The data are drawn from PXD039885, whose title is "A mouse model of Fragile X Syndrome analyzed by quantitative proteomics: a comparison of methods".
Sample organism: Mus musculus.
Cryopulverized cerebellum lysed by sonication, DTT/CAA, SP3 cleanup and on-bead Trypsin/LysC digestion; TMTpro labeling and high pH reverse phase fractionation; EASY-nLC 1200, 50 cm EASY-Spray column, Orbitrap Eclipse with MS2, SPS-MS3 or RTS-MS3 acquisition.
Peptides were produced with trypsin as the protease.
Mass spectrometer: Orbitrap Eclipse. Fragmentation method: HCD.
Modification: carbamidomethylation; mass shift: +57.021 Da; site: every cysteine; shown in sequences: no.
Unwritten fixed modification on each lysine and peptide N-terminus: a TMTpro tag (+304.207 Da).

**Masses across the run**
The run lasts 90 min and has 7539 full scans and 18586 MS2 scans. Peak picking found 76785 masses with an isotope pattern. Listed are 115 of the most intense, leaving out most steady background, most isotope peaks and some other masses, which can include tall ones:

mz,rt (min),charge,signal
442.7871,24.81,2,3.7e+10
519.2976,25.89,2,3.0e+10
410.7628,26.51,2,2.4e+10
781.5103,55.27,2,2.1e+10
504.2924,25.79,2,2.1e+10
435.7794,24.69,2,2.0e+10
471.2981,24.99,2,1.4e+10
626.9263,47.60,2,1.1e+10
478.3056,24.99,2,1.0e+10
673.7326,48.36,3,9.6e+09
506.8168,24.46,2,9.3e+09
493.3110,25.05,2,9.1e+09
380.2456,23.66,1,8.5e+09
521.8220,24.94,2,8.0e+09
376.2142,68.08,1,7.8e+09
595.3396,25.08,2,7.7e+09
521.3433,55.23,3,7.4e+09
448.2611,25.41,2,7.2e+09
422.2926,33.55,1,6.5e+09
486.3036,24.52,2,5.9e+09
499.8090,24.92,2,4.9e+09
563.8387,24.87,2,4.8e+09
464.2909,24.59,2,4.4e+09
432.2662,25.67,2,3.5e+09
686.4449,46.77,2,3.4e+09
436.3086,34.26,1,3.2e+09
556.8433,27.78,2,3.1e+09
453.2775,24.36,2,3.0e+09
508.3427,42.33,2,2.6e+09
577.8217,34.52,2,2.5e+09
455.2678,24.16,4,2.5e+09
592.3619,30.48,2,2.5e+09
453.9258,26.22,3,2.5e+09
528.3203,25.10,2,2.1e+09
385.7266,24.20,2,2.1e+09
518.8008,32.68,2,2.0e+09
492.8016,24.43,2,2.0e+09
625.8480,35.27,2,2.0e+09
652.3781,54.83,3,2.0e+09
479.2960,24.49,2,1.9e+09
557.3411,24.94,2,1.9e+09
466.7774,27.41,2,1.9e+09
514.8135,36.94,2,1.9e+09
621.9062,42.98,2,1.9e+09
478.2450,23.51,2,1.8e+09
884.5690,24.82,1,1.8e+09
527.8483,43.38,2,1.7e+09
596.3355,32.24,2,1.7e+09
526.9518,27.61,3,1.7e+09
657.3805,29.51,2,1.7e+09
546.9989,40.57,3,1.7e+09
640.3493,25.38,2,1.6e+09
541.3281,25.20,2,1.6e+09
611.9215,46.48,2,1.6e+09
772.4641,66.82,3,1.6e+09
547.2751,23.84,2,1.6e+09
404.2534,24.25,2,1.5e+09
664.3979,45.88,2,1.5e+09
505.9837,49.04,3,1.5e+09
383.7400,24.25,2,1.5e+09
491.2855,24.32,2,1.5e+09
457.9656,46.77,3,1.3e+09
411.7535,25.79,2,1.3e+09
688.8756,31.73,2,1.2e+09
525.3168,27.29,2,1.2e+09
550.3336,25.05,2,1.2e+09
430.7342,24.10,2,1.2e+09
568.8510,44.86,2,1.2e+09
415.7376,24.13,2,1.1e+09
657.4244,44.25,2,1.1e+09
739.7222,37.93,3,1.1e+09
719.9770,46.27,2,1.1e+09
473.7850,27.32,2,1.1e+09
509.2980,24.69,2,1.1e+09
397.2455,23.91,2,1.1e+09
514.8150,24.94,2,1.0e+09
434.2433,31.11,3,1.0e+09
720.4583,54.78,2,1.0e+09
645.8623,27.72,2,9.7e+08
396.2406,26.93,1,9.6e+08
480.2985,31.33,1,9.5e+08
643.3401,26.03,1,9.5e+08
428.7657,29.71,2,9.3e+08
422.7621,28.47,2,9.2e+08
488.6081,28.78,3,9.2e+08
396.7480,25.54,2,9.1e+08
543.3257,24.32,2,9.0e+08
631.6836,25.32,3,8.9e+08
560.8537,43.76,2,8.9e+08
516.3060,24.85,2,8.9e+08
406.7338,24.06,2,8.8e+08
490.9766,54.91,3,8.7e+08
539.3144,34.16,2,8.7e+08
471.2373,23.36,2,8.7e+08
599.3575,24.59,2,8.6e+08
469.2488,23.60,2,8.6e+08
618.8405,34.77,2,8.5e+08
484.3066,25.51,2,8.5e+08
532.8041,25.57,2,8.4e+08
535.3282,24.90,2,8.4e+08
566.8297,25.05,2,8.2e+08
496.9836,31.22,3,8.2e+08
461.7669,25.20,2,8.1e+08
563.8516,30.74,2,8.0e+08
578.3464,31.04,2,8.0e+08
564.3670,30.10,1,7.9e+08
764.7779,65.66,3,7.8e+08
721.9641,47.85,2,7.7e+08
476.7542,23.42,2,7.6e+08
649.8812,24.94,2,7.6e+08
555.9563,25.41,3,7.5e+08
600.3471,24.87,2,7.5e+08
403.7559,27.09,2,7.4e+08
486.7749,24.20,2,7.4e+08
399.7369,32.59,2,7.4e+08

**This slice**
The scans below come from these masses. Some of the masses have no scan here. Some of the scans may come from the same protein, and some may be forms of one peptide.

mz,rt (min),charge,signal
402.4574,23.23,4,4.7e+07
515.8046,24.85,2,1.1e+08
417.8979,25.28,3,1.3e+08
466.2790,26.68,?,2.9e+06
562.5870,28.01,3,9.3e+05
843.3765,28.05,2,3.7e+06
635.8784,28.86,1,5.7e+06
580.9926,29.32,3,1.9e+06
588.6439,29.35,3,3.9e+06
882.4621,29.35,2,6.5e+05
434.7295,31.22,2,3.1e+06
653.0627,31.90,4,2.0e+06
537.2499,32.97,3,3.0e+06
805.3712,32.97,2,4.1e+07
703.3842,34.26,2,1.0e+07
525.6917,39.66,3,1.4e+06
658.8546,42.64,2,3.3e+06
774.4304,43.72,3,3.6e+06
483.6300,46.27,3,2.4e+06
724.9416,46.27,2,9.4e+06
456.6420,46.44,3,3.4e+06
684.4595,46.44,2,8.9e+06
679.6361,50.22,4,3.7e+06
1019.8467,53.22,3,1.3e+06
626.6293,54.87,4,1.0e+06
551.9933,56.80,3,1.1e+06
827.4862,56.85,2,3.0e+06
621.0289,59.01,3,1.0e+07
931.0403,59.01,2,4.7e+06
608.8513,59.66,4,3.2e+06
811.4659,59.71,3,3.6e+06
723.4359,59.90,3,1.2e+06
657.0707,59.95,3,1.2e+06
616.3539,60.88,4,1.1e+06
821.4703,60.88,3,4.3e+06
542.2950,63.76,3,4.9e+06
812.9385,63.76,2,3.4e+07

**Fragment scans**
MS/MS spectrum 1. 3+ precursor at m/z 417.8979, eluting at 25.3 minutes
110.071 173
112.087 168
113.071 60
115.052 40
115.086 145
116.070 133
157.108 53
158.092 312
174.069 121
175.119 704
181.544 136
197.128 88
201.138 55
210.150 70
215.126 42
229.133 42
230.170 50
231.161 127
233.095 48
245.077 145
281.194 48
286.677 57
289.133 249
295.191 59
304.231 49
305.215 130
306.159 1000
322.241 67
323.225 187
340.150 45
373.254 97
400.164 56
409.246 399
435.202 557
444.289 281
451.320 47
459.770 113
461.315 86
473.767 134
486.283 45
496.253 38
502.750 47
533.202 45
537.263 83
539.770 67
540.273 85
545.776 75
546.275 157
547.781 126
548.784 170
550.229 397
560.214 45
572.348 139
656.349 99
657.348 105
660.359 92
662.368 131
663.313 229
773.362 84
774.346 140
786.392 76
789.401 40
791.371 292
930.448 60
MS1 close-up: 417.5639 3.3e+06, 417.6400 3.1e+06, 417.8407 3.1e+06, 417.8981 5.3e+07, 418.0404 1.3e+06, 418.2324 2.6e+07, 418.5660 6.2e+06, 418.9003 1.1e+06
Best match: RQLDEMR [almost certain, 99%]
What each peak is:
110.071 173 ?
112.087 168 imm R-17
113.071 60 ?
115.052 40 ?
115.086 145 ?
116.070 133 ?
157.108 53 y1-18
158.092 312 y1-17
174.069 121 ?
175.119 704 y1
181.544 136 ?
197.128 88 ?
201.138 55 ?
210.150 70 ?
215.126 42 ?
229.133 42 ?
230.170 50 ?
231.161 127 b1(2+)
233.095 48 ?
245.077 145 internal DE
281.194 48 ?
286.677 57 b2-17(2+)
289.133 249 y2-17
295.191 59 b2(2+)
304.231 49 ?
305.215 130 whole tag
306.159 1000 y2
322.241 67 ?
323.225 187 ?
340.150 45 ?
373.254 97 ?
400.164 56 ?
409.246 399 b4(2+)
435.202 557 y3
444.289 281 ?
451.320 47 ?
459.770 113 ?
461.315 86 b1
473.767 134 b5(2+)
486.283 45 ?
496.253 38 ?
502.750 47 ?
533.202 45 y4-17
537.263 83 ?
539.770 67 ?
540.273 85 ?
545.776 75 ?
546.275 157 ?
547.781 126 ?
548.784 170 ?
550.229 397 y4
560.214 45 ?
572.348 139 b2-17
656.349 99 ?
657.348 105 ?
660.359 92 ?
662.368 131 ?
663.313 229 y5
773.362 84 y6-18
774.346 140 y6-17
786.392 76 ?
789.401 40 ?
791.371 292 y6
930.448 60 ?

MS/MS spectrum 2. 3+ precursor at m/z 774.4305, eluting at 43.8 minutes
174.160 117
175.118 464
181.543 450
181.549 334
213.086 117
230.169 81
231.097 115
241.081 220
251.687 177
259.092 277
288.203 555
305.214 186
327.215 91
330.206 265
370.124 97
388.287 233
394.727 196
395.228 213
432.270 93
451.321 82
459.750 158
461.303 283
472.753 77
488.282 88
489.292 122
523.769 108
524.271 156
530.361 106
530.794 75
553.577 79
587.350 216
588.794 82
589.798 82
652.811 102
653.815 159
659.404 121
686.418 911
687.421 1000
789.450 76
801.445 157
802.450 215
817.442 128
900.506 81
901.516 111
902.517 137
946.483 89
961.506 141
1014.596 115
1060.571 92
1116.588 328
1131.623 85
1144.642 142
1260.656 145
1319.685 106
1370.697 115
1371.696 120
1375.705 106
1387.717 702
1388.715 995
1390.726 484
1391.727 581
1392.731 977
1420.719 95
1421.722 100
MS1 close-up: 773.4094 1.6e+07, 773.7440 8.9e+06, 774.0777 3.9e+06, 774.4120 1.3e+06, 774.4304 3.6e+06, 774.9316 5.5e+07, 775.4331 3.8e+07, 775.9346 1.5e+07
Best match: not identified
Several fragments fit a peptide of similar m/z: QGLETEVAELR (2+, m/z 774.93): y1 (175.12); y2 (288.20); y4 (488.28); y5 (587.35); y7 (817.44); y8 (946.48); y10 (1116.59)

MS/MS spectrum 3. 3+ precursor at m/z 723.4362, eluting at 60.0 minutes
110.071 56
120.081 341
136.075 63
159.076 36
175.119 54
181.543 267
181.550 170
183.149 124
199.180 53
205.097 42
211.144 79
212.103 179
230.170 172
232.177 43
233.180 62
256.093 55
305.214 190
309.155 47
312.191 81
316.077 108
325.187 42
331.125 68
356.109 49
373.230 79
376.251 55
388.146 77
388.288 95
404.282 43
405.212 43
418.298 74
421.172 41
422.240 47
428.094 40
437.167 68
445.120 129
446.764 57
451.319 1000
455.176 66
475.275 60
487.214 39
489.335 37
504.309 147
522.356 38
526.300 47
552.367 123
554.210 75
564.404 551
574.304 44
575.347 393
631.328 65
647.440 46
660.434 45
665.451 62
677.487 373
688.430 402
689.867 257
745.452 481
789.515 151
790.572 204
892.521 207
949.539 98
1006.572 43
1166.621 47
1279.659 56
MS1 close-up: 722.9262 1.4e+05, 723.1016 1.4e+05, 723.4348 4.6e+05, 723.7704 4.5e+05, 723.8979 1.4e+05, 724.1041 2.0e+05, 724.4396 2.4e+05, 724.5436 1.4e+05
Best match: AGAALGFGTDNVILIK [almost certain, 99%]
What each peak is:
110.071 56 ?
120.081 341 imm F
136.075 63 ?
159.076 36 internal GT
175.119 54 ?
181.543 267 ?
181.550 170 ?
183.149 124 ?
199.180 53 ?
205.097 42 internal GF
211.144 79 ?
212.103 179 ?
230.170 172 ?
232.177 43 ?
233.180 62 ?
256.093 55 ?
305.214 190 whole tag
309.155 47 ?
312.191 81 ?
316.077 108 ?
325.187 42 ?
331.125 68 internal TDN
356.109 49 ?
373.230 79 ?
376.251 55 b1
388.146 77 internal GTDN
388.288 95 ?
404.282 43 ?
405.212 43 ?
418.298 74 ?
421.172 41 internal FGTD
422.240 47 ?
428.094 40 ?
437.167 68 ?
445.120 129 ?
446.764 57 ?
451.319 1000 y1
455.176 66 ?
475.275 60 ?
487.214 39 ?
489.335 37 ?
504.309 147 b3
522.356 38 ?
526.300 47 ?
552.367 123 ?
554.210 75 ?
564.404 551 y2
574.304 44 ?
575.347 393 b4
631.328 65 ?
647.440 46 ?
660.434 45 a5
665.451 62 ?
677.487 373 y3
688.430 402 b5
689.867 257 ?
745.452 481 b6
789.515 151 ?
790.572 204 y4
892.521 207 b7
949.539 98 b8
1006.572 43 ?
1166.621 47 ?
1279.659 56 b11

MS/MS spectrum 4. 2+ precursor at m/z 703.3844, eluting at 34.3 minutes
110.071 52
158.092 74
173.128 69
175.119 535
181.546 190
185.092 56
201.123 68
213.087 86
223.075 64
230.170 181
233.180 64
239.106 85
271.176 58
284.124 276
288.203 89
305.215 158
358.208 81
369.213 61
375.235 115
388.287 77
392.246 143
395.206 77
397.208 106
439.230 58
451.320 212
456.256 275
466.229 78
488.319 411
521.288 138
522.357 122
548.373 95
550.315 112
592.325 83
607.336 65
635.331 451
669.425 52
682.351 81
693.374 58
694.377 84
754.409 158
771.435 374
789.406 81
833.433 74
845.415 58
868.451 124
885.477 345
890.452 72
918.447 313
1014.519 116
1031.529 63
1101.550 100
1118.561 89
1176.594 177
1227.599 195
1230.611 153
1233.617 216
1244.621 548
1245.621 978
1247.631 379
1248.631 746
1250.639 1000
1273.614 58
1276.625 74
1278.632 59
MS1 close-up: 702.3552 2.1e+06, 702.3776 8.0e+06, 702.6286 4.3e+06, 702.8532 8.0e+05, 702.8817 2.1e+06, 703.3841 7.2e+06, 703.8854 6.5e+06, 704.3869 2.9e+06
Best match: SENPGEISLR [almost certain, 99%]
What each peak is:
110.071 52 ?
158.092 74 y1-17
173.128 69 ?
175.119 535 y1
181.546 190 ?
185.092 56 ?
201.123 68 ?
213.087 86 ?
223.075 64 ?
230.170 181 ?
233.180 64 ?
239.106 85 ?
271.176 58 y2-17
284.124 276 internal PGE
288.203 89 y2
305.215 158 whole tag
358.208 81 y3-17
369.213 61 ?
375.235 115 y3
388.287 77 ?
392.246 143 b1
395.206 77 ?
397.208 106 internal PGEI
439.230 58 ?
451.320 212 ?
456.256 275 ?
466.229 78 ?
488.319 411 y4
521.288 138 b2
522.357 122 ?
548.373 95 ?
550.315 112 ?
592.325 83 ?
607.336 65 a3
635.331 451 b3
669.425 52 ?
682.351 81 ?
693.374 58 ?
694.377 84 prec-18(2+)
754.409 158 y7-17
771.435 374 y7
789.406 81 b5
833.433 74 ?
845.415 58 ?
868.451 124 y8-17
885.477 345 y8
890.452 72 a6
918.447 313 b6
1014.519 116 y9
1031.529 63 b7
1101.550 100 ?
1118.561 89 b8
1176.594 177 ?
1227.599 195 ?
1230.611 153 ?
1233.617 216 ?
1244.621 548 ?
1245.621 978 ?
1247.631 379 ?
1248.631 746 ?
1250.639 1000 ?
1273.614 58 ?
1276.625 74 ?
1278.632 59 ?

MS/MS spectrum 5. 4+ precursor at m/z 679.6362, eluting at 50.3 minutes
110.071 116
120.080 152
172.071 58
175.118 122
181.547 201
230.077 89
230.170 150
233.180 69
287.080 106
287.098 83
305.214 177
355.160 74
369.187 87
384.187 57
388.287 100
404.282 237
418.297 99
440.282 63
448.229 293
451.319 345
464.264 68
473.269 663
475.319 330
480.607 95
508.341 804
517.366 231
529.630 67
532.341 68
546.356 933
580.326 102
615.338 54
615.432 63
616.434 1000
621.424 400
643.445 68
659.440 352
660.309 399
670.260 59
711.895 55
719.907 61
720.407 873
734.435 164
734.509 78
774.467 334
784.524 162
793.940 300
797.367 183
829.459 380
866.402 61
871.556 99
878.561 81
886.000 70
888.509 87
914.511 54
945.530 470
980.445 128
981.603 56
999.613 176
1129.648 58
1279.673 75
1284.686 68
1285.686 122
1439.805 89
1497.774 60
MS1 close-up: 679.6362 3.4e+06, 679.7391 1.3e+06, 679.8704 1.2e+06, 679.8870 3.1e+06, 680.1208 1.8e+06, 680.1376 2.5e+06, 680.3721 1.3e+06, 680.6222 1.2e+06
Best match: VAAIDNGLAFPLKHPDSWR [almost certain, 99%]
What each peak is:
110.071 116 imm H
120.080 152 imm F
172.071 58 internal NG
175.118 122 y1
181.547 201 ?
230.077 89 internal DN
230.170 150 ?
233.180 69 ?
287.080 106 ?
287.098 83 internal DNG
305.214 177 whole tag
355.160 74 ?
369.187 87 ?
384.187 57 ?
388.287 100 ?
404.282 237 b1
418.297 99 ?
440.282 63 ?
448.229 293 y3
451.319 345 ?
464.264 68 ?
473.269 663 ?
475.319 330 b2
480.607 95 y9(3+)
508.341 804 ?
517.366 231 ?
529.630 67 y10(3+)
532.341 68 ?
546.356 933 b3
580.326 102 ?
615.338 54 y7(2+)
615.432 63 ?
616.434 1000 ?
621.424 400 ?
643.445 68 internal PLK
659.440 352 b4
660.309 399 y5
670.260 59 ?
711.895 55 y9-17(2+)
719.907 61 ?
720.407 873 y9(2+)
734.435 164 ?
734.509 78 ?
774.467 334 b5
784.524 162 ?
793.940 300 y10(2+)
797.367 183 y6
829.459 380 y11(2+)
866.402 61 ?
871.556 99 ?
878.561 81 ?
886.000 70 y12(2+)
888.509 87 b6
914.511 54 y13(2+)
945.530 470 b7
980.445 128 ?
981.603 56 ?
999.613 176 ?
1129.648 58 b9
1279.673 75 ?
1284.686 68 ?
1285.686 122 ?
1439.805 89 y9
1497.774 60 ?

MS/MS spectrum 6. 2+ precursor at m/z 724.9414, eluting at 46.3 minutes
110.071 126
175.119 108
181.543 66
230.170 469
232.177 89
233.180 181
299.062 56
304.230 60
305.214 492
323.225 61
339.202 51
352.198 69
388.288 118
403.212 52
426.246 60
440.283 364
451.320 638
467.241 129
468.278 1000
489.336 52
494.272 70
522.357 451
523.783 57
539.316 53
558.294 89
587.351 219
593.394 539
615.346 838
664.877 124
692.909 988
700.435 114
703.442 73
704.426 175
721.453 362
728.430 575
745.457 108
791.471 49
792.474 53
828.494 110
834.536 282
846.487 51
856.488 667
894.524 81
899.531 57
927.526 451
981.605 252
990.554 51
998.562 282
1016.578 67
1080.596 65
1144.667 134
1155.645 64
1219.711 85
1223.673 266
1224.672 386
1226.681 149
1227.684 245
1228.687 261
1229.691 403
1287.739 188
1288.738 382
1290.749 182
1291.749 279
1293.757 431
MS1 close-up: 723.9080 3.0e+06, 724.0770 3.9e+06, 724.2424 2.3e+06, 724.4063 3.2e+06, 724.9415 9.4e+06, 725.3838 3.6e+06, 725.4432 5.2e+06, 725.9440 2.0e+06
Best match: YFLQAAK [almost certain, 99%]
What each peak is:
110.071 126 ?
175.119 108 ?
181.543 66 ?
230.170 469 ?
232.177 89 ?
233.180 181 ?
299.062 56 ?
304.230 60 ?
305.214 492 whole tag
323.225 61 ?
339.202 51 ?
352.198 69 ?
388.288 118 ?
403.212 52 ?
426.246 60 ?
440.283 364 a1
451.320 638 y1
467.241 129 ?
468.278 1000 b1
489.336 52 ?
494.272 70 ?
522.357 451 y2
523.783 57 ?
539.316 53 ?
558.294 89 ?
587.351 219 a2
593.394 539 y3
615.346 838 b2
664.877 124 ?
692.909 988 ?
700.435 114 a3
703.442 73 y4-18
704.426 175 y4-17
721.453 362 y4
728.430 575 b3
745.457 108 ?
791.471 49 ?
792.474 53 ?
828.494 110 a4
834.536 282 y5
846.487 51 ?
856.488 667 b4
894.524 81 ?
899.531 57 a5
927.526 451 b5
981.605 252 y6
990.554 51 ?
998.562 282 b6
1016.578 67 ?
1080.596 65 ?
1144.667 134 ?
1155.645 64 ?
1219.711 85 ?
1223.673 266 ?
1224.672 386 ?
1226.681 149 ?
1227.684 245 ?
1228.687 261 ?
1229.691 403 ?
1287.739 188 ?
1288.738 382 ?
1290.749 182 ?
1291.749 279 ?
1293.757 431 ?

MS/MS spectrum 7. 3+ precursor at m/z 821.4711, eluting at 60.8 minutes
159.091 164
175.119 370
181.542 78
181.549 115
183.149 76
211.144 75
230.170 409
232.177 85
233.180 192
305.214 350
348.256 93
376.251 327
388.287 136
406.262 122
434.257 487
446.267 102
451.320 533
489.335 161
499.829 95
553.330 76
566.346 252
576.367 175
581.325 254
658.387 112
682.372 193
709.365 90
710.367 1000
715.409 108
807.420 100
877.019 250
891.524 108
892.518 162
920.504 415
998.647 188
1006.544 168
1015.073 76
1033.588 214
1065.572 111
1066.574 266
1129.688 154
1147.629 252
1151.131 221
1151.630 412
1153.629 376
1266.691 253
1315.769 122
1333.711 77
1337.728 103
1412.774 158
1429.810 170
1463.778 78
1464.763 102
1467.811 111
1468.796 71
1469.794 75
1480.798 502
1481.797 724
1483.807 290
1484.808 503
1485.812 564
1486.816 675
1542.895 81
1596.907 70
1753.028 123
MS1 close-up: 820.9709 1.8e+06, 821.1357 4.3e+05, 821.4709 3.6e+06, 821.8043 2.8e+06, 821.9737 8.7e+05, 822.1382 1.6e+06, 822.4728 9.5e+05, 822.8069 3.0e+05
Best match: EFEPLLNWMKDK [almost certain, 99%]
What each peak is:
159.091 164 imm W
175.119 370 ?
181.542 78 ?
181.549 115 ?
183.149 76 internal PL-28
211.144 75 internal PL
230.170 409 ?
232.177 85 ?
233.180 192 ?
305.214 350 whole tag
348.256 93 ?
376.251 327 ?
388.287 136 ?
406.262 122 a1
434.257 487 b1
446.267 102 ?
451.320 533 y1
489.335 161 ?
499.829 95 y3(2+)
553.330 76 a2
566.346 252 y2
576.367 175 ?
581.325 254 b2
658.387 112 y5(2+)
682.372 193 a3
709.365 90 ?
710.367 1000 b3
715.409 108 y6(2+)
807.420 100 b4
877.019 250 y9(2+)
891.524 108 ?
892.518 162 ?
920.504 415 b5
998.647 188 y3
1006.544 168 b11(2+)
1015.073 76 y11(2+)
1033.588 214 b6
1065.572 111 ?
1066.574 266 ?
1129.688 154 y4
1147.629 252 b7
1151.131 221 ?
1151.630 412 ?
1153.629 376 ?
1266.691 253 ?
1315.769 122 y5
1333.711 77 b8
1337.728 103 ?
1412.774 158 y6-17
1429.810 170 y6
1463.778 78 ?
1464.763 102 b9
1467.811 111 ?
1468.796 71 ?
1469.794 75 ?
1480.798 502 ?
1481.797 724 ?
1483.807 290 ?
1484.808 503 ?
1485.812 564 ?
1486.816 675 ?
1542.895 81 y7
1596.907 70 ?
1753.028 123 y9

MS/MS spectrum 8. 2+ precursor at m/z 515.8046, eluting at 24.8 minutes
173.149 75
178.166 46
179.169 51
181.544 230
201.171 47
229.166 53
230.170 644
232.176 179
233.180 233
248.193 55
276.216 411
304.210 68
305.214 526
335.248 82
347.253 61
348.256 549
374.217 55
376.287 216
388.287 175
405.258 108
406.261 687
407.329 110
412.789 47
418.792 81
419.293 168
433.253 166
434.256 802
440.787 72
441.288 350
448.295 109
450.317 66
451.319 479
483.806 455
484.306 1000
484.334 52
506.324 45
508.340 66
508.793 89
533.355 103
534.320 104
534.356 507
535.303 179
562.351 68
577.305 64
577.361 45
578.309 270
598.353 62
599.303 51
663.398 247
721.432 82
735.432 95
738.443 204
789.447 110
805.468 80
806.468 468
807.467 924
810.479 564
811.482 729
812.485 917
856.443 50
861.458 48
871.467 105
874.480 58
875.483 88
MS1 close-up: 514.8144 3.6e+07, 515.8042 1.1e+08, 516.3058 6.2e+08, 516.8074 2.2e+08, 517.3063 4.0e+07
Best match: no confident match

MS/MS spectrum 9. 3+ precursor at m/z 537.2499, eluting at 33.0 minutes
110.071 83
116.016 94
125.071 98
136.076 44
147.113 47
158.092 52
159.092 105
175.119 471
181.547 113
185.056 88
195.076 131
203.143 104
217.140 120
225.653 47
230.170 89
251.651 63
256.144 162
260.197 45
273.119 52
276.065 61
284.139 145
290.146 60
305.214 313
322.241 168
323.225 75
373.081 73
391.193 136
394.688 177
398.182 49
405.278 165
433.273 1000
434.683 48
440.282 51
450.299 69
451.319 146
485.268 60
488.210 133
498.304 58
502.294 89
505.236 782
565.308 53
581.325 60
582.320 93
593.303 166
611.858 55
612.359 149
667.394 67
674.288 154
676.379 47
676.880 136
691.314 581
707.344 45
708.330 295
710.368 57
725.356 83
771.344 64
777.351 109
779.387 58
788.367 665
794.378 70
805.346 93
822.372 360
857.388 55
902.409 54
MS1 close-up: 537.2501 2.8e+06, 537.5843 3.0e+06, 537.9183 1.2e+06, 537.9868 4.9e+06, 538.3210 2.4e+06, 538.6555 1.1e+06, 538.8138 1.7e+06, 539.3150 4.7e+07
Best match: QCDNPWNTDR [almost certain, 99%]
What each peak is:
110.071 83 ?
116.016 94 ?
125.071 98 ?
136.076 44 ?
147.113 47 ?
158.092 52 y1-17
159.092 105 imm W
175.119 471 y1
181.547 113 ?
185.056 88 ?
195.076 131 ?
203.143 104 ?
217.140 120 ?
225.653 47 ?
230.170 89 ?
251.651 63 ?
256.144 162 internal PW-28
260.197 45 ?
273.119 52 y2-17
276.065 61 internal CD
284.139 145 internal PW
290.146 60 y2
305.214 313 whole tag
322.241 168 ?
323.225 75 ?
373.081 73 ?
391.193 136 y3
394.688 177 y6(2+)
398.182 49 internal NPW
405.278 165 a1
433.273 1000 b1
434.683 48 ?
440.282 51 ?
450.299 69 ?
451.319 146 ?
485.268 60 ?
488.210 133 y4-17
498.304 58 ?
502.294 89 ?
505.236 782 y4
565.308 53 a2
581.325 60 ?
582.320 93 ?
593.303 166 b2
611.858 55 ?
612.359 149 ?
667.394 67 ?
674.288 154 y5-17
676.379 47 ?
676.880 136 ?
691.314 581 y5
707.344 45 ?
708.330 295 b3
710.368 57 ?
725.356 83 ?
771.344 64 y6-17
777.351 109 ?
779.387 58 ?
788.367 665 y6
794.378 70 a4
805.346 93 b4-17
822.372 360 b4
857.388 55 ?
902.409 54 y7

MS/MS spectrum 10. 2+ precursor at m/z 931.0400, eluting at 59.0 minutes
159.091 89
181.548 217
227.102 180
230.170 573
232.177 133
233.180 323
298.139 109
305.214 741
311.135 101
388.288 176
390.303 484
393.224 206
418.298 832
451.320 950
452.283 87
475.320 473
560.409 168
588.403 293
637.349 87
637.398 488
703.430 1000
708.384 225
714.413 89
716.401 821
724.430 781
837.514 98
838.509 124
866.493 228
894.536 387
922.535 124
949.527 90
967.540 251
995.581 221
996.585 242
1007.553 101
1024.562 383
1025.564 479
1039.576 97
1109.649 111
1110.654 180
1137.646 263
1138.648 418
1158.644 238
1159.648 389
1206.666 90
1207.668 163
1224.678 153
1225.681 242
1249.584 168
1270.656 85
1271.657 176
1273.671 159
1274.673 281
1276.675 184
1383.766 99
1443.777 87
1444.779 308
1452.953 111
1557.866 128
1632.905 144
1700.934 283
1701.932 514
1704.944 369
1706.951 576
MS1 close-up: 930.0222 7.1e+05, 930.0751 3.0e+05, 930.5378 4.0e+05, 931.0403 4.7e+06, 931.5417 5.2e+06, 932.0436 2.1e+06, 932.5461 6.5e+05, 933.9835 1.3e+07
Best match: LGLDYTGISWK [almost certain, 99%]
What each peak is:
159.091 89 imm W
181.548 217 ?
227.102 180 ?
230.170 573 ?
232.177 133 ?
233.180 323 ?
298.139 109 ?
305.214 741 whole tag
311.135 101 ?
388.288 176 ?
390.303 484 a1
393.224 206 ?
418.298 832 b1
451.320 950 y1
452.283 87 ?
475.320 473 b2
560.409 168 a3
588.403 293 b3
637.349 87 ?
637.398 488 y2
703.430 1000 b4
708.384 225 ?
714.413 89 ?
716.401 821 ?
724.430 781 y3
837.514 98 y4
838.509 124 ?
866.493 228 b5
894.536 387 y5
922.535 124 ?
949.527 90 b6-18
967.540 251 b6
995.581 221 y6
996.585 242 y6+i
1007.553 101 ?
1024.562 383 b7
1025.564 479 b7+i
1039.576 97 ?
1109.649 111 a8
1110.654 180 ?
1137.646 263 b8
1138.648 418 ?
1158.644 238 y7
1159.648 389 ?
1206.666 90 b9-18
1207.668 163 ?
1224.678 153 b9
1225.681 242 ?
1249.584 168 ?
1270.656 85 ?
1271.657 176 ?
1273.671 159 y8
1274.673 281 ?
1276.675 184 ?
1383.766 99 ?
1443.777 87 y10
1444.779 308 ?
1452.953 111 ?
1557.866 128 ?
1632.905 144 ?
1700.934 283 ?
1701.932 514 ?
1704.944 369 ?
1706.951 576 ?

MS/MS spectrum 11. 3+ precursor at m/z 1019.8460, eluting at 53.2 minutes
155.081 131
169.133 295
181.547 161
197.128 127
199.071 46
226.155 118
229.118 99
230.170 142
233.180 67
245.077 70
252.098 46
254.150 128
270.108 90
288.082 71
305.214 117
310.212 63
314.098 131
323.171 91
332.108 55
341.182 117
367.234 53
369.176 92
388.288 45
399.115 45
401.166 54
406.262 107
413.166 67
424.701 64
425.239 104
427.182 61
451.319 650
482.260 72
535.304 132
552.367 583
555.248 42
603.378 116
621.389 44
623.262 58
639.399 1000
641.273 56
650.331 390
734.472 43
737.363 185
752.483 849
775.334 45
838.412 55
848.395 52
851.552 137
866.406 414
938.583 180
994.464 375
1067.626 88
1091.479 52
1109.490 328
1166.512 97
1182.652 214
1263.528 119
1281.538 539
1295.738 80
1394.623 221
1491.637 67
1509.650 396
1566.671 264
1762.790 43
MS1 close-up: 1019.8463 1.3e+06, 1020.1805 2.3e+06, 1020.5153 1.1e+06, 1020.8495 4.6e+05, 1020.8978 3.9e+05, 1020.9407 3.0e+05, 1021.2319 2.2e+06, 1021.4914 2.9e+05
Best match: TEDSEQDGDLDGPVIDESVLSTK [almost certain, 99%]
What each peak is:
155.081 131 internal GP
169.133 295 internal PV-28
181.547 161 ?
197.128 127 internal PV
199.071 46 ?
226.155 118 ?
229.118 99 internal DL
230.170 142 ?
233.180 67 ?
245.077 70 internal ED
252.098 46 ?
254.150 128 internal GPV
270.108 90 internal DGP
288.082 71 internal DGD
305.214 117 whole tag
310.212 63 internal PVI
314.098 131 internal EDS-18
323.171 91 ?
332.108 55 internal EDS
341.182 117 ?
367.234 53 internal GPVI
369.176 92 internal DGPV
388.288 45 ?
399.115 45 ?
401.166 54 internal DGDL
406.262 107 b1
413.166 67 ?
424.701 64 ?
425.239 104 internal PVID
427.182 61 ?
451.319 650 y1
482.260 72 ?
535.304 132 b2
552.367 583 y2
555.248 42 ?
603.378 116 ?
621.389 44 y3-18
623.262 58 ?
639.399 1000 y3
641.273 56 ?
650.331 390 b3
734.472 43 y4-18
737.363 185 b4
752.483 849 y4
775.334 45 ?
838.412 55 a5
848.395 52 b5-18
851.552 137 y5
866.406 414 b5
938.583 180 y6
994.464 375 b6
1067.626 88 y7
1091.479 52 b7-18
1109.490 328 b7
1166.512 97 b8
1182.652 214 y8
1263.528 119 b9-18
1281.538 539 b9
1295.738 80 y9
1394.623 221 b10
1491.637 67 b11-18
1509.650 396 b11
1566.671 264 b12
1762.790 43 b14

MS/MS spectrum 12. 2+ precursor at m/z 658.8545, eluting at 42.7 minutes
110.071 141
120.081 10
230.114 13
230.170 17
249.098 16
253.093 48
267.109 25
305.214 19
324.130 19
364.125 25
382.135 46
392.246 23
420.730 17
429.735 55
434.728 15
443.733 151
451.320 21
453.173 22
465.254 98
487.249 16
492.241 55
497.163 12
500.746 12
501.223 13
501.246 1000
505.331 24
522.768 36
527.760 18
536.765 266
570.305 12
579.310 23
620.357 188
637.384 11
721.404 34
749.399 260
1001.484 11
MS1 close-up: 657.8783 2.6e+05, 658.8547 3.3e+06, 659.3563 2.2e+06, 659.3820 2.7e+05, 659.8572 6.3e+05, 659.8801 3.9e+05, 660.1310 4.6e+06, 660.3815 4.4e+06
Best match: SIDEHDAII [almost certain, 99%]
What each peak is:
110.071 141 imm H
120.081 10 ?
230.114 13 ?
230.170 17 ?
249.098 16 internal EH-18
253.093 48 internal HD
267.109 25 internal EH
305.214 19 whole tag
324.130 19 internal HDA
364.125 25 internal DEH-18
382.135 46 internal DEH
392.246 23 b1
420.730 17 ?
429.735 55 ?
434.728 15 b5-18(2+)
443.733 151 b5(2+)
451.320 21 ?
453.173 22 internal EHDA
465.254 98 ?
487.249 16 ?
492.241 55 b6-18(2+)
497.163 12 internal DEHD
500.746 12 ?
501.223 13 ?
501.246 1000 b6(2+)
505.331 24 b2
522.768 36 ?
527.760 18 b7-18(2+)
536.765 266 b7(2+)
570.305 12 ?
579.310 23 ?
620.357 188 b3
637.384 11 ?
721.404 34 a4
749.399 260 b4
1001.484 11 b6

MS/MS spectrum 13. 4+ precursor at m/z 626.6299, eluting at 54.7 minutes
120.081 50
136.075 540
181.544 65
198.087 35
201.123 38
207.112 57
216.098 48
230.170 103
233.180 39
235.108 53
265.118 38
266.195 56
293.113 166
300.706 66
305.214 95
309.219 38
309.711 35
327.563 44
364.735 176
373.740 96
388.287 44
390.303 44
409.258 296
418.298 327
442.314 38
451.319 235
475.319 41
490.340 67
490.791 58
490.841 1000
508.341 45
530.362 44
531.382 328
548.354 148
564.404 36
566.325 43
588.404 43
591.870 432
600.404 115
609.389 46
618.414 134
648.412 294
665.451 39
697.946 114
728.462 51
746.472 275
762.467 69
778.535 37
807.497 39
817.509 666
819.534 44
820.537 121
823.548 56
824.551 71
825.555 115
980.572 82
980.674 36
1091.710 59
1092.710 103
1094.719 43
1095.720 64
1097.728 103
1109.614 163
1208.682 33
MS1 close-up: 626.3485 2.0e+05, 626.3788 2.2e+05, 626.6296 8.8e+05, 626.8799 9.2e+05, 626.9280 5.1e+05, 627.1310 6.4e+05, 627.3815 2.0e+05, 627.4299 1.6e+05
Best match: LISQAYEVLSDPKK [almost certain, 99%]
What each peak is:
120.081 50 ?
136.075 540 imm Y
181.544 65 ?
198.087 35 internal SQ-18
201.123 38 internal IS
207.112 57 internal AY-28
216.098 48 internal SQ
230.170 103 ?
233.180 39 ?
235.108 53 internal AY
265.118 38 internal YE-28
266.195 56 ?
293.113 166 internal YE
300.706 66 ?
305.214 95 whole tag
309.219 38 ?
309.711 35 ?
327.563 44 y3(3+)
364.735 176 ?
373.740 96 ?
388.287 44 ?
390.303 44 a1
409.258 296 ?
418.298 327 b1
442.314 38 y2(2+)
451.319 235 y1
475.319 41 ?
490.340 67 ?
490.791 58 ?
490.841 1000 y3(2+)
508.341 45 ?
530.362 44 internal PK
531.382 328 b2
548.354 148 y4(2+)
564.404 36 ?
566.325 43 ?
588.404 43 ?
591.870 432 y5(2+)
600.404 115 b3-18
609.389 46 ?
618.414 134 b3
648.412 294 y6(2+)
665.451 39 ?
697.946 114 y7(2+)
728.462 51 b4-18
746.472 275 b4
762.467 69 y8(2+)
778.535 37 ?
807.497 39 ?
817.509 666 b5
819.534 44 ?
820.537 121 ?
823.548 56 ?
824.551 71 ?
825.555 115 ?
980.572 82 b6
980.674 36 y3
1091.710 59 ?
1092.710 103 ?
1094.719 43 ?
1095.720 64 ?
1097.728 103 ?
1109.614 163 b7
1208.682 33 b8

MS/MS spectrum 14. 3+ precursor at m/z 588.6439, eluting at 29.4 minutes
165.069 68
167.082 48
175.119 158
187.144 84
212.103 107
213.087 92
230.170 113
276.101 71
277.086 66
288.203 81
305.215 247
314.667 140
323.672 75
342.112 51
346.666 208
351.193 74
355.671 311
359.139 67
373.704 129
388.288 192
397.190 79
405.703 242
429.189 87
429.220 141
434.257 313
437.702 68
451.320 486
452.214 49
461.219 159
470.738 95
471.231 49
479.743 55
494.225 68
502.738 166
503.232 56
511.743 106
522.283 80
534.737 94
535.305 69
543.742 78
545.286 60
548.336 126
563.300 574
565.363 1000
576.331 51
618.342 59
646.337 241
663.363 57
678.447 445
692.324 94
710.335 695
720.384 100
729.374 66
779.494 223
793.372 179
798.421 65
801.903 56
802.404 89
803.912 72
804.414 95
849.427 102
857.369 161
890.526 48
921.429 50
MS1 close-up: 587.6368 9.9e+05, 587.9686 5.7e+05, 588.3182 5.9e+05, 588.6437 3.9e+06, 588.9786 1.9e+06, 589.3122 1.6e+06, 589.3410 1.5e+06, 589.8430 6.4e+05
Best match: EEM[Oxidation]M[Oxidation]QTLNK [almost certain, 99%]
What each peak is:
165.069 68 ?
167.082 48 ?
175.119 158 ?
187.144 84 ?
212.103 107 ?
213.087 92 ?
230.170 113 ?
276.101 71 internal M[Oxidation]Q
277.086 66 internal EM[Oxidation]
288.203 81 ?
305.215 247 whole tag
314.667 140 ?
323.672 75 ?
342.112 51 ?
346.666 208 ?
351.193 74 ?
355.671 311 ?
359.139 67 ?
373.704 129 ?
388.288 192 ?
397.190 79 ?
405.703 242 ?
429.189 87 ?
429.220 141 ?
434.257 313 b1
437.702 68 ?
451.320 486 y1
452.214 49 ?
461.219 159 ?
470.738 95 ?
471.231 49 ?
479.743 55 ?
494.225 68 ?
502.738 166 ?
503.232 56 ?
511.743 106 ?
522.283 80 ?
534.737 94 ?
535.305 69 a2
543.742 78 ?
545.286 60 b2-18
548.336 126 y2-17
563.300 574 b2
565.363 1000 y2
576.331 51 ?
618.342 59 ?
646.337 241 b3-64
663.363 57 ?
678.447 445 y3
692.324 94 b3-18
710.335 695 b3
720.384 100 ?
729.374 66 ?
779.494 223 y4
793.372 179 b4-64
798.421 65 ?
801.903 56 ?
802.404 89 ?
803.912 72 ?
804.414 95 ?
849.427 102 ?
857.369 161 b4
890.526 48 y5-17
921.429 50 b5-64

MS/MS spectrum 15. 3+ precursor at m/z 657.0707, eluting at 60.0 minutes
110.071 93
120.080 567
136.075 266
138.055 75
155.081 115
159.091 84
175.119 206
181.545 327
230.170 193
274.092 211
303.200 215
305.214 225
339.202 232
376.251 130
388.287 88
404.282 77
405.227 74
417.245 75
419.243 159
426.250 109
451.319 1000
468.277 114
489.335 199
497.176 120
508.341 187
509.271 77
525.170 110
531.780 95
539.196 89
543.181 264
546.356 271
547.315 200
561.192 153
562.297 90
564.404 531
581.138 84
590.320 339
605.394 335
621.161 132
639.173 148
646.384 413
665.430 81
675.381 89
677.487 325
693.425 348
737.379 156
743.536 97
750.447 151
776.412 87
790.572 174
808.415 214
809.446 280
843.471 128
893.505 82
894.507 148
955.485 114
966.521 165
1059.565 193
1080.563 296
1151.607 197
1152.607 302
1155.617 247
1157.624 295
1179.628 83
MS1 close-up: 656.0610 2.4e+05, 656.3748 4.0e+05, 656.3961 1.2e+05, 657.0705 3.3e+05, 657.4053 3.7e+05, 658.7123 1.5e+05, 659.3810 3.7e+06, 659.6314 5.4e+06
Relative to scan 3, the neutral mass is about 199.10 Da lighter. Shared peaks include scan 3's b1, y1, y2, y3 and y4. Moved by the same mass: scan 3's b5 to 489.34 (b2 here), b6 to 546.36 (b3 here), b7 to 693.43 (b4 here), b8 to 750.45 (b5 here), b11 to 1080.56 (b8 here).
Best match: ALGFGTDNVILIK [almost certain, 99%]
What each peak is:
110.071 93 ?
120.080 567 imm F
136.075 266 ?
138.055 75 ?
155.081 115 ?
159.091 84 ?
175.119 206 ?
181.545 327 ?
230.170 193 ?
274.092 211 ?
303.200 215 ?
305.214 225 whole tag
339.202 232 ?
376.251 130 b1
388.287 88 ?
404.282 77 ?
405.227 74 ?
417.245 75 ?
419.243 159 ?
426.250 109 ?
451.319 1000 y1
468.277 114 ?
489.335 199 b2
497.176 120 ?
508.341 187 ?
509.271 77 ?
525.170 110 ?
531.780 95 ?
539.196 89 ?
543.181 264 ?
546.356 271 b3
547.315 200 ?
561.192 153 ?
562.297 90 ?
564.404 531 y2
581.138 84 ?
590.320 339 ?
605.394 335 ?
621.161 132 ?
639.173 148 ?
646.384 413 ?
665.430 81 a4
675.381 89 ?
677.487 325 y3
693.425 348 b4
737.379 156 ?
743.536 97 ?
750.447 151 b5
776.412 87 ?
790.572 174 y4
808.415 214 ?
809.446 280 ?
843.471 128 ?
893.505 82 ?
894.507 148 ?
955.485 114 ?
966.521 165 b7
1059.565 193 ?
1080.563 296 b8
1151.607 197 ?
1152.607 302 ?
1155.617 247 ?
1157.624 295 ?
1179.628 83 b9

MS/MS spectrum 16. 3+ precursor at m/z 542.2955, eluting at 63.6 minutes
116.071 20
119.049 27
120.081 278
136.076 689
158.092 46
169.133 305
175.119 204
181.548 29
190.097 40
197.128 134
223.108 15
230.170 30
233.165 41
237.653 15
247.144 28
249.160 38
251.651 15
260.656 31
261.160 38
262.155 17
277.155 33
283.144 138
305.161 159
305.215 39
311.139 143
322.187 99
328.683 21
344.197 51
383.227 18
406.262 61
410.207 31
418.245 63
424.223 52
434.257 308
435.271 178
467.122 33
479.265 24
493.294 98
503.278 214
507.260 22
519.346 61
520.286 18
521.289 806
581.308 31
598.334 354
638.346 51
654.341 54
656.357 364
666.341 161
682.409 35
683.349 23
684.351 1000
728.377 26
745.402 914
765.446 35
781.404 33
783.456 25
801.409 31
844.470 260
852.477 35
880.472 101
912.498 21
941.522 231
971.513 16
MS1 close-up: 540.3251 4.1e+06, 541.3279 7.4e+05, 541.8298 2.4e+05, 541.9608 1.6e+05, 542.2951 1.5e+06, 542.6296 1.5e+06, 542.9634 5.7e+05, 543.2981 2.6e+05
Best match: ESYPVFYLFR [almost certain, 99%]
What each peak is:
116.071 20 ?
119.049 27 ?
120.081 278 imm F
136.076 689 imm Y
158.092 46 y1-17
169.133 305 internal PV-28
175.119 204 y1
181.548 29 ?
190.097 40 ?
197.128 134 internal PV
223.108 15 ?
230.170 30 ?
233.165 41 internal LF-28
237.653 15 ?
247.144 28 internal VF
249.160 38 internal YL-28
251.651 15 ?
260.656 31 ?
261.160 38 internal LF
262.155 17 ?
277.155 33 internal YL
283.144 138 internal FY-28
305.161 159 y2-17
305.215 39 whole tag
311.139 143 internal FY
322.187 99 y2
328.683 21 ?
344.197 51 internal PVF
383.227 18 ?
406.262 61 a1
410.207 31 internal VFY
418.245 63 y3-17
424.223 52 internal FYL
434.257 308 b1
435.271 178 y3
467.122 33 ?
479.265 24 ?
493.294 98 a2
503.278 214 b2-18
507.260 22 internal YPVF
519.346 61 ?
520.286 18 ?
521.289 806 b2
581.308 31 y4-17
598.334 354 y4
638.346 51 ?
654.341 54 ?
656.357 364 a3
666.341 161 b3-18
682.409 35 ?
683.349 23 ?
684.351 1000 b3
728.377 26 y5-17
745.402 914 y5
765.446 35 ?
781.404 33 b4
783.456 25 ?
801.409 31 ?
844.470 260 y6
852.477 35 a5
880.472 101 b5
912.498 21 ?
941.522 231 y7
971.513 16 ?

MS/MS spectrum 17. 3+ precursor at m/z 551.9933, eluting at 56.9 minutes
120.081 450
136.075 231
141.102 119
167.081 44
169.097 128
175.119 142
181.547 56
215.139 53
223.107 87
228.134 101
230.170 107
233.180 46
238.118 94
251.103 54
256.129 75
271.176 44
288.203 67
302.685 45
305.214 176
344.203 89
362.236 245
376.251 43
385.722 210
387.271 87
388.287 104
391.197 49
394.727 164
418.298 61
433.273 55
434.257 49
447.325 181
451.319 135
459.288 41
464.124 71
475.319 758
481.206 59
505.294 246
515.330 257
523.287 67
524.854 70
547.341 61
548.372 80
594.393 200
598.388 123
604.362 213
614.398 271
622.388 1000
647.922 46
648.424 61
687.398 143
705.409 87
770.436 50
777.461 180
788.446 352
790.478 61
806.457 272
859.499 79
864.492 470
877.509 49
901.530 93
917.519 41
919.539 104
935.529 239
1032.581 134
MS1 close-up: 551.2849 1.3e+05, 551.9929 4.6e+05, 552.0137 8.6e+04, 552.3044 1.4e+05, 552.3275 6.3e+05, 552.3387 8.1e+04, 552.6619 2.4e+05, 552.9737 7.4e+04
Best match: GLFPASYVQVIR [almost certain, 99%]
What each peak is:
120.081 450 imm F
136.075 231 imm Y
141.102 119 internal PA-28
167.081 44 ?
169.097 128 internal PA
175.119 142 y1
181.547 56 ?
215.139 53 ?
223.107 87 internal SY-28
228.134 101 internal VQ
230.170 107 ?
233.180 46 ?
238.118 94 internal PAS-18
251.103 54 internal SY
256.129 75 internal PAS
271.176 44 y2-17
288.203 67 y2
302.685 45 ?
305.214 176 whole tag
344.203 89 ?
362.236 245 b1
376.251 43 ?
385.722 210 ?
387.271 87 y3
388.287 104 ?
391.197 49 internal YVQ
394.727 164 ?
418.298 61 ?
433.273 55 ?
434.257 49 ?
447.325 181 a2
451.319 135 ?
459.288 41 ?
464.124 71 ?
475.319 758 b2
481.206 59 ?
505.294 246 ?
515.330 257 y4
523.287 67 ?
524.854 70 ?
547.341 61 ?
548.372 80 ?
594.393 200 a3
598.388 123 ?
604.362 213 ?
614.398 271 y5
622.388 1000 b3
647.922 46 ?
648.424 61 ?
687.398 143 ?
705.409 87 ?
770.436 50 ?
777.461 180 y6
788.446 352 ?
790.478 61 b5
806.457 272 ?
859.499 79 b6-18
864.492 470 y7
877.509 49 b6
901.530 93 ?
917.519 41 y8-18
919.539 104 ?
935.529 239 y8
1032.581 134 y9

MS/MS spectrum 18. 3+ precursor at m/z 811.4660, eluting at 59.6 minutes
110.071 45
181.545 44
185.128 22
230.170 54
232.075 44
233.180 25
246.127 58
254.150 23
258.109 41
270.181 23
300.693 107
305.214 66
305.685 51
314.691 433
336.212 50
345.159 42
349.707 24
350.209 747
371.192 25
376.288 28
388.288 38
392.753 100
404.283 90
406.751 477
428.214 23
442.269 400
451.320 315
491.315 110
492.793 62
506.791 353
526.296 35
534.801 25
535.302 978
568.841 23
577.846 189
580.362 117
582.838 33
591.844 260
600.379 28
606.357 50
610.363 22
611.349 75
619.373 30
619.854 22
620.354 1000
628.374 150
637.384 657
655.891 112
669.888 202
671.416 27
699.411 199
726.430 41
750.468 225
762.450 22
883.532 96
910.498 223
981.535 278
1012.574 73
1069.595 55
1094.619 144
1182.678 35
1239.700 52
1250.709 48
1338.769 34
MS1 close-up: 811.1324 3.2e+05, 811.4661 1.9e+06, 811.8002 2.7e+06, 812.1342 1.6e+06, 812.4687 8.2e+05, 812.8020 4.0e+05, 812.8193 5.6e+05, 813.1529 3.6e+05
Best match: VSHALAEGLGVIACIGEK [almost certain, 99%]
What each peak is:
110.071 45 imm H
181.545 44 ?
185.128 22 internal AL
230.170 54 ?
232.075 44 internal AC
233.180 25 ?
246.127 58 ?
254.150 23 ?
258.109 41 internal AEG
270.181 23 internal LGV
300.693 107 ?
305.214 66 whole tag
305.685 51 b3-18(2+)
314.691 433 b3(2+)
336.212 50 ?
345.159 42 internal IAC
349.707 24 ?
350.209 747 b4(2+)
371.192 25 internal LAEG
376.288 28 a1
388.288 38 ?
392.753 100 ?
404.283 90 b1
406.751 477 b5(2+)
428.214 23 ?
442.269 400 b6(2+)
451.320 315 y1
491.315 110 b2
492.793 62 ?
506.791 353 b7(2+)
526.296 35 b8-18(2+)
534.801 25 ?
535.302 978 b8(2+)
568.841 23 ?
577.846 189 ?
580.362 117 y2
582.838 33 b9-18(2+)
591.844 260 b9(2+)
600.379 28 a3
606.357 50 ?
610.363 22 b3-18
611.349 75 b10-18(2+)
619.373 30 y3-18
619.854 22 ?
620.354 1000 b10(2+)
628.374 150 b3
637.384 657 y3
655.891 112 ?
669.888 202 b11(2+)
671.416 27 a4
699.411 199 b4
726.430 41 b12(2+)
750.468 225 y4
762.450 22 ?
883.532 96 b6
910.498 223 y5
981.535 278 y6
1012.574 73 b7
1069.595 55 b8
1094.619 144 y7
1182.678 35 b9
1239.700 52 b10
1250.709 48 y9
1338.769 34 b11

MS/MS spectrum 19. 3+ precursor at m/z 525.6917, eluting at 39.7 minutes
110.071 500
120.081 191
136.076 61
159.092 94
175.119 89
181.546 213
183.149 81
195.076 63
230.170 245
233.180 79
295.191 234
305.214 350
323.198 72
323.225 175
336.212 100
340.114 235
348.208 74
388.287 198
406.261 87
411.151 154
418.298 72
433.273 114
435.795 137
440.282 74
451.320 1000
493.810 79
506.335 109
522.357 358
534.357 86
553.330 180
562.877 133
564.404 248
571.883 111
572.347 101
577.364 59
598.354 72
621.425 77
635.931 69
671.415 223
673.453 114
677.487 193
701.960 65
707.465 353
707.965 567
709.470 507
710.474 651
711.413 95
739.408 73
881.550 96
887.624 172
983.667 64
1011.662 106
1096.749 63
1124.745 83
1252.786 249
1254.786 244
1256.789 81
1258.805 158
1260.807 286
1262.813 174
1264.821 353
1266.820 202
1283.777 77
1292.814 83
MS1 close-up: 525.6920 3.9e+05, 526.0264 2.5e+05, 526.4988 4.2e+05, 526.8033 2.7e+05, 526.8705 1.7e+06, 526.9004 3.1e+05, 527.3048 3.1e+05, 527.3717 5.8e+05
Best match: QRVPILLK [almost certain, 99%]
What each peak is:
110.071 500 ?
120.081 191 ?
136.076 61 ?
159.092 94 ?
175.119 89 ?
181.546 213 ?
183.149 81 ?
195.076 63 ?
230.170 245 ?
233.180 79 ?
295.191 234 b2(2+)
305.214 350 whole tag
323.198 72 ?
323.225 175 ?
336.212 100 b3-17(2+)
340.114 235 ?
348.208 74 ?
388.287 198 ?
406.261 87 ?
411.151 154 ?
418.298 72 ?
433.273 114 b1
435.795 137 ?
440.282 74 ?
451.320 1000 y1
493.810 79 ?
506.335 109 b6(2+)
522.357 358 ?
534.357 86 ?
553.330 180 ?
562.877 133 b7(2+)
564.404 248 y2
571.883 111 ?
572.347 101 b2-17
577.364 59 ?
598.354 72 ?
621.425 77 ?
635.931 69 ?
671.415 223 b3-17
673.453 114 ?
677.487 193 y3
701.960 65 ?
707.465 353 ?
707.965 567 ?
709.470 507 ?
710.474 651 ?
711.413 95 ?
739.408 73 ?
881.550 96 b5-17
887.624 172 y5
983.667 64 a6
1011.662 106 b6
1096.749 63 a7
1124.745 83 b7
1252.786 249 ?
1254.786 244 ?
1256.789 81 ?
1258.805 158 ?
1260.807 286 ?
1262.813 174 ?
1264.821 353 ?
1266.820 202 ?
1283.777 77 ?
1292.814 83 ?

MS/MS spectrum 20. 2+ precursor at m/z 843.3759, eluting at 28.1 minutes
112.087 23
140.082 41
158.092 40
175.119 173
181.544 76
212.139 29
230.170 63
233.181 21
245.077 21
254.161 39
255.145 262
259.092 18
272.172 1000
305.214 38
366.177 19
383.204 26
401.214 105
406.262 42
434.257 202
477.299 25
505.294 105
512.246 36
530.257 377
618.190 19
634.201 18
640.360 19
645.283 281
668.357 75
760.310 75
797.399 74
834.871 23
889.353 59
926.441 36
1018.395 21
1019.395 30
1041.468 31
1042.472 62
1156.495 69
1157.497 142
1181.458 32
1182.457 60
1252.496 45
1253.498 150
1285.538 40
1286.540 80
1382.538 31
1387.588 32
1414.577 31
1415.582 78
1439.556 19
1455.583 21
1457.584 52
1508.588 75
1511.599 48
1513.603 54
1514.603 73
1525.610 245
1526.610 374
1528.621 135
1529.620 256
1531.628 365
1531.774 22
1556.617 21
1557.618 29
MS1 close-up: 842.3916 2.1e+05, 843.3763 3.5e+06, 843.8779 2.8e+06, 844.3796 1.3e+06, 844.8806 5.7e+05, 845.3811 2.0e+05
Best match: EAYEEDDEEPR [almost certain, 99%]
What each peak is:
112.087 23 imm R-17
140.082 41 ?
158.092 40 y1-17
175.119 173 y1
181.544 76 ?
212.139 29 ?
230.170 63 ?
233.181 21 ?
245.077 21 internal ED
254.161 39 y2-18
255.145 262 y2-17
259.092 18 internal EE
272.172 1000 y2
305.214 38 whole tag
366.177 19 ?
383.204 26 y3-18
401.214 105 y3
406.262 42 a1
434.257 202 b1
477.299 25 a2
505.294 105 b2
512.246 36 y4-18
530.257 377 y4
618.190 19 ?
634.201 18 ?
640.360 19 a3
645.283 281 y5
668.357 75 b3
760.310 75 y6
797.399 74 b4
834.871 23 ?
889.353 59 y7
926.441 36 b5
1018.395 21 y8
1019.395 30 ?
1041.468 31 b6
1042.472 62 ?
1156.495 69 b7
1157.497 142 ?
1181.458 32 y9
1182.457 60 ?
1252.496 45 y10
1253.498 150 ?
1285.538 40 b8
1286.540 80 ?
1382.538 31 ?
1387.588 32 ?
1414.577 31 b9
1415.582 78 ?
1439.556 19 ?
1455.583 21 ?
1457.584 52 ?
1508.588 75 ?
1511.599 48 ?
1513.603 54 ?
1514.603 73 ?
1525.610 245 ?
1526.610 374 ?
1528.621 135 ?
1529.620 256 ?
1531.628 365 ?
1531.774 22 ?
1556.617 21 ?
1557.618 29 ?

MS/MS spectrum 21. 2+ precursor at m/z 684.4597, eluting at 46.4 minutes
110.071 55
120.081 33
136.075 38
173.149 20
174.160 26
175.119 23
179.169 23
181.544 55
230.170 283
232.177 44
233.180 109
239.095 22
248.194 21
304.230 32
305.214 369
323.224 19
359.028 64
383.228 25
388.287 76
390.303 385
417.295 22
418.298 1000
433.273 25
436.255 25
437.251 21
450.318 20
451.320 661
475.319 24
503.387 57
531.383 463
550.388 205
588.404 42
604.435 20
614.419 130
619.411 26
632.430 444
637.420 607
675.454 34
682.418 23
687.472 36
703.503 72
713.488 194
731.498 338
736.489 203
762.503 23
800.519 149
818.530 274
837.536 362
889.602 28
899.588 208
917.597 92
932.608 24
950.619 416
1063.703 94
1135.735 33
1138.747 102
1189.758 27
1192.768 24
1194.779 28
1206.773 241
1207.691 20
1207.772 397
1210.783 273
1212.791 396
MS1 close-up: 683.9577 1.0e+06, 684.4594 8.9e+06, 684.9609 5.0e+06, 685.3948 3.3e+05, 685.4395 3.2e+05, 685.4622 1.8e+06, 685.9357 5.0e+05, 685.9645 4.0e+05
Best match: IITVSVK [almost certain, 99%]
What each peak is:
110.071 55 ?
120.081 33 ?
136.075 38 ?
173.149 20 ?
174.160 26 ?
175.119 23 ?
179.169 23 ?
181.544 55 ?
230.170 283 ?
232.177 44 ?
233.180 109 ?
239.095 22 ?
248.194 21 ?
304.230 32 ?
305.214 369 whole tag
323.224 19 ?
359.028 64 ?
383.228 25 ?
388.287 76 ?
390.303 385 a1
417.295 22 ?
418.298 1000 b1
433.273 25 ?
436.255 25 ?
437.251 21 ?
450.318 20 ?
451.320 661 y1
475.319 24 ?
503.387 57 a2
531.383 463 b2
550.388 205 y2
588.404 42 ?
604.435 20 a3
614.419 130 b3-18
619.411 26 y3-18
632.430 444 b3
637.420 607 y3
675.454 34 prec-18(2+)
682.418 23 ?
687.472 36 ?
703.503 72 a4
713.488 194 b4-18
731.498 338 b4
736.489 203 y4
762.503 23 ?
800.519 149 b5-18
818.530 274 b5
837.536 362 y5
889.602 28 a6
899.588 208 b6-18
917.597 92 b6
932.608 24 y6-18
950.619 416 y6
1063.703 94 ?
1135.735 33 ?
1138.747 102 ?
1189.758 27 ?
1192.768 24 ?
1194.779 28 ?
1206.773 241 ?
1207.691 20 ?
1207.772 397 ?
1210.783 273 ?
1212.791 396 ?

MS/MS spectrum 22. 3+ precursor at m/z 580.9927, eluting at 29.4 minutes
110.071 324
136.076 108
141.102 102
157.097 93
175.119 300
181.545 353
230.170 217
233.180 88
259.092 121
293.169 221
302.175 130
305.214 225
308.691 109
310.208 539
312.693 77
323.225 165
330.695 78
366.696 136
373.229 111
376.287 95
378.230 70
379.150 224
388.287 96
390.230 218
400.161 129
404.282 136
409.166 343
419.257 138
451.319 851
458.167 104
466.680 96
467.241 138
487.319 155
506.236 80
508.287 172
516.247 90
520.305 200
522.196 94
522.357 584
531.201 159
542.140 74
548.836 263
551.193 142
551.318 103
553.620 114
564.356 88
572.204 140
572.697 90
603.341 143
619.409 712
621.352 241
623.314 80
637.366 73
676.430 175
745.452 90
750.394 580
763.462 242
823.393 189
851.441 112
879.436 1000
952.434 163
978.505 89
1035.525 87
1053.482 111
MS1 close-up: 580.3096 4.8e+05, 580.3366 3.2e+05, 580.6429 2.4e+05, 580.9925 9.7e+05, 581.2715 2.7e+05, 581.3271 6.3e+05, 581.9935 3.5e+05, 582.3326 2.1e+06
Best match: NTTEEVGSPAK [almost certain, 99%]
What each peak is:
110.071 324 ?
136.076 108 ?
141.102 102 ?
157.097 93 internal VG
175.119 300 ?
181.545 353 ?
230.170 217 ?
233.180 88 ?
259.092 121 internal EE
293.169 221 ?
302.175 130 ?
305.214 225 whole tag
308.691 109 ?
310.208 539 y3(2+)
312.693 77 ?
323.225 165 ?
330.695 78 ?
366.696 136 ?
373.229 111 y5-18(2+)
376.287 95 ?
378.230 70 ?
379.150 224 ?
388.287 96 ?
390.230 218 ?
400.161 129 ?
404.282 136 ?
409.166 343 ?
419.257 138 b1
451.319 851 y1
458.167 104 ?
466.680 96 ?
467.241 138 ?
487.319 155 ?
506.236 80 ?
508.287 172 ?
516.247 90 ?
520.305 200 b2
522.196 94 ?
522.357 584 y2
531.201 159 ?
542.140 74 ?
548.836 263 ?
551.193 142 ?
551.318 103 ?
553.620 114 ?
564.356 88 ?
572.204 140 ?
572.697 90 ?
603.341 143 b3-18
619.409 712 y3
621.352 241 b3
623.314 80 ?
637.366 73 ?
676.430 175 ?
745.452 90 y5-18
750.394 580 b4
763.462 242 y5
823.393 189 ?
851.441 112 a5
879.436 1000 b5
952.434 163 ?
978.505 89 b6
1035.525 87 b7
1053.482 111 ?

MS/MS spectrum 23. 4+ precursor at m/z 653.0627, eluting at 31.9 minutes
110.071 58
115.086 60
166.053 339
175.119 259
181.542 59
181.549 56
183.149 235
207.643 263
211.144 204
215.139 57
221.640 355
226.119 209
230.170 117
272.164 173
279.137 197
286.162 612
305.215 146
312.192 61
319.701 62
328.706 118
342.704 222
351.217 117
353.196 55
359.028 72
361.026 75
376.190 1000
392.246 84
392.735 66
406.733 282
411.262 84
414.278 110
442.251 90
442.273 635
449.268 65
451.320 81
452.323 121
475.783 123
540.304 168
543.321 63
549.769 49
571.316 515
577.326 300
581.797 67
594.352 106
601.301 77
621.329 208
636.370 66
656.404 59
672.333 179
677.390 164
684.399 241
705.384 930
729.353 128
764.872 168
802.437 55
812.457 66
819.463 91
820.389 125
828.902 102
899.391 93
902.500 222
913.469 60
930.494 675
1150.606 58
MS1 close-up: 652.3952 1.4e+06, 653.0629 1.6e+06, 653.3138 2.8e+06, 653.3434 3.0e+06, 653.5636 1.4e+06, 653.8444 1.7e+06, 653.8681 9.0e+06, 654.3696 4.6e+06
Best match: not identified

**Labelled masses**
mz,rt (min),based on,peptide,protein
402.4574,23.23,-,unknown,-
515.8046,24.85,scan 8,unknown,-
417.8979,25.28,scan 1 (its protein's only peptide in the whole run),RQLDEMR,Pitpna (rests on one peptide)
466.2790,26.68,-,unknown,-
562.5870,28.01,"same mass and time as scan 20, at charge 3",EAYEEDDEEPR,Dnaja4
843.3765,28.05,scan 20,EAYEEDDEEPR,Dnaja4
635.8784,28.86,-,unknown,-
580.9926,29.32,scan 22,NTTEEVGSPAK,Tut7
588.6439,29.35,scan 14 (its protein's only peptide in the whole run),EEM[Oxidation]M[Oxidation]QTLNK,Daam1 (rests on one peptide)
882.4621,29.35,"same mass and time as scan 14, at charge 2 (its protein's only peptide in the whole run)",EEM[Oxidation]M[Oxidation]QTLNK,Daam1 (rests on one peptide)
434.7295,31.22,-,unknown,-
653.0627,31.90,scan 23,unknown,-
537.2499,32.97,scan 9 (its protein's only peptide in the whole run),QCDNPWNTDR,Slc6a1 (rests on one peptide)
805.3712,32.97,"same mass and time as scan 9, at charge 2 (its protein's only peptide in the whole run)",QCDNPWNTDR,Slc6a1 (rests on one peptide)
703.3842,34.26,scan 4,SENPGEISLR,Snx18
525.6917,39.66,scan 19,QRVPILLK,Eif4g3
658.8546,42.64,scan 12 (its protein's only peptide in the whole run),SIDEHDAII,Tmem123 (rests on one peptide)
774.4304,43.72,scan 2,unknown,-
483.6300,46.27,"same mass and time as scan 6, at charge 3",YFLQAAK,Xpnpep1
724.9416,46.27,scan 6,YFLQAAK,Xpnpep1
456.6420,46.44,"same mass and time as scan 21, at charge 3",IITVSVK,Eif4g3
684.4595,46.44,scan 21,IITVSVK,Eif4g3
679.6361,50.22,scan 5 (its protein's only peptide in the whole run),VAAIDNGLAFPLKHPDSWR,Pi4k2a (rests on one peptide)
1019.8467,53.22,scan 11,TEDSEQDGDLDGPVIDESVLSTK,Tut7
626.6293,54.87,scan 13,LISQAYEVLSDPKK,Dnaja4
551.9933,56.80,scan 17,GLFPASYVQVIR,Snx18
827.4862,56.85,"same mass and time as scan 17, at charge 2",GLFPASYVQVIR,Snx18
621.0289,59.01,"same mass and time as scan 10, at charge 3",LGLDYTGISWK,Xpnpep1
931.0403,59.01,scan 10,LGLDYTGISWK,Xpnpep1
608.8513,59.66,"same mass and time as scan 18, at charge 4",VSHALAEGLGVIACIGEK,Tpi1
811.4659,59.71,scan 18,VSHALAEGLGVIACIGEK,Tpi1
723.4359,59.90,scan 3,AGAALGFGTDNVILIK,Gad1
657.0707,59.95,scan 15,ALGFGTDNVILIK,Gad1
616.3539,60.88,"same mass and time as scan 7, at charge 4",EFEPLLNWMKDK,Hsp90b1
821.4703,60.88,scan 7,EFEPLLNWMKDK,Hsp90b1
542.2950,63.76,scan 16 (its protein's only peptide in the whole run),ESYPVFYLFR,Erp29 (rests on one peptide)
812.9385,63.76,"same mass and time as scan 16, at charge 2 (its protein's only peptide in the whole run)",ESYPVFYLFR,Erp29 (rests on one peptide)

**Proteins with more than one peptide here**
- Scans 3 and 15: 2 peptides of Glutamate decarboxylase 1 (Gad1, P48318). These scans cover residues 296-311 of its 593 residues.
- Scans 4 and 17: 2 peptides of Sorting nexin-18 (Snx18, Q91ZR2). These scans cover residues 13-22 and 49-60 of its 614 residues.
- Scans 6 and 10: 2 peptides of Xaa-Pro aminopeptidase 1 (Xpnpep1, Q6P1B1). These scans cover residues 78-84 and 169-179 of its 623 residues.
- Scans 11 and 22: 2 peptides of Terminal uridylyltransferase 7 (Tut7, Q5BLK4). These scans cover residues 190-212 and 698-708 of its 1491 residues.
- Scans 13 and 20: 2 peptides of DnaJ homolog subfamily A member 4 (Dnaja4, Q9JMC3). These scans cover residues 47-60 and 379-389 of its 397 residues.
- Scans 19 and 21: 2 peptides of Eukaryotic translation initiation factor 4 gamma 3 (Eif4g3, Q80XI3). These scans cover residues 710-716 and 1485-1492 of its 1579 residues.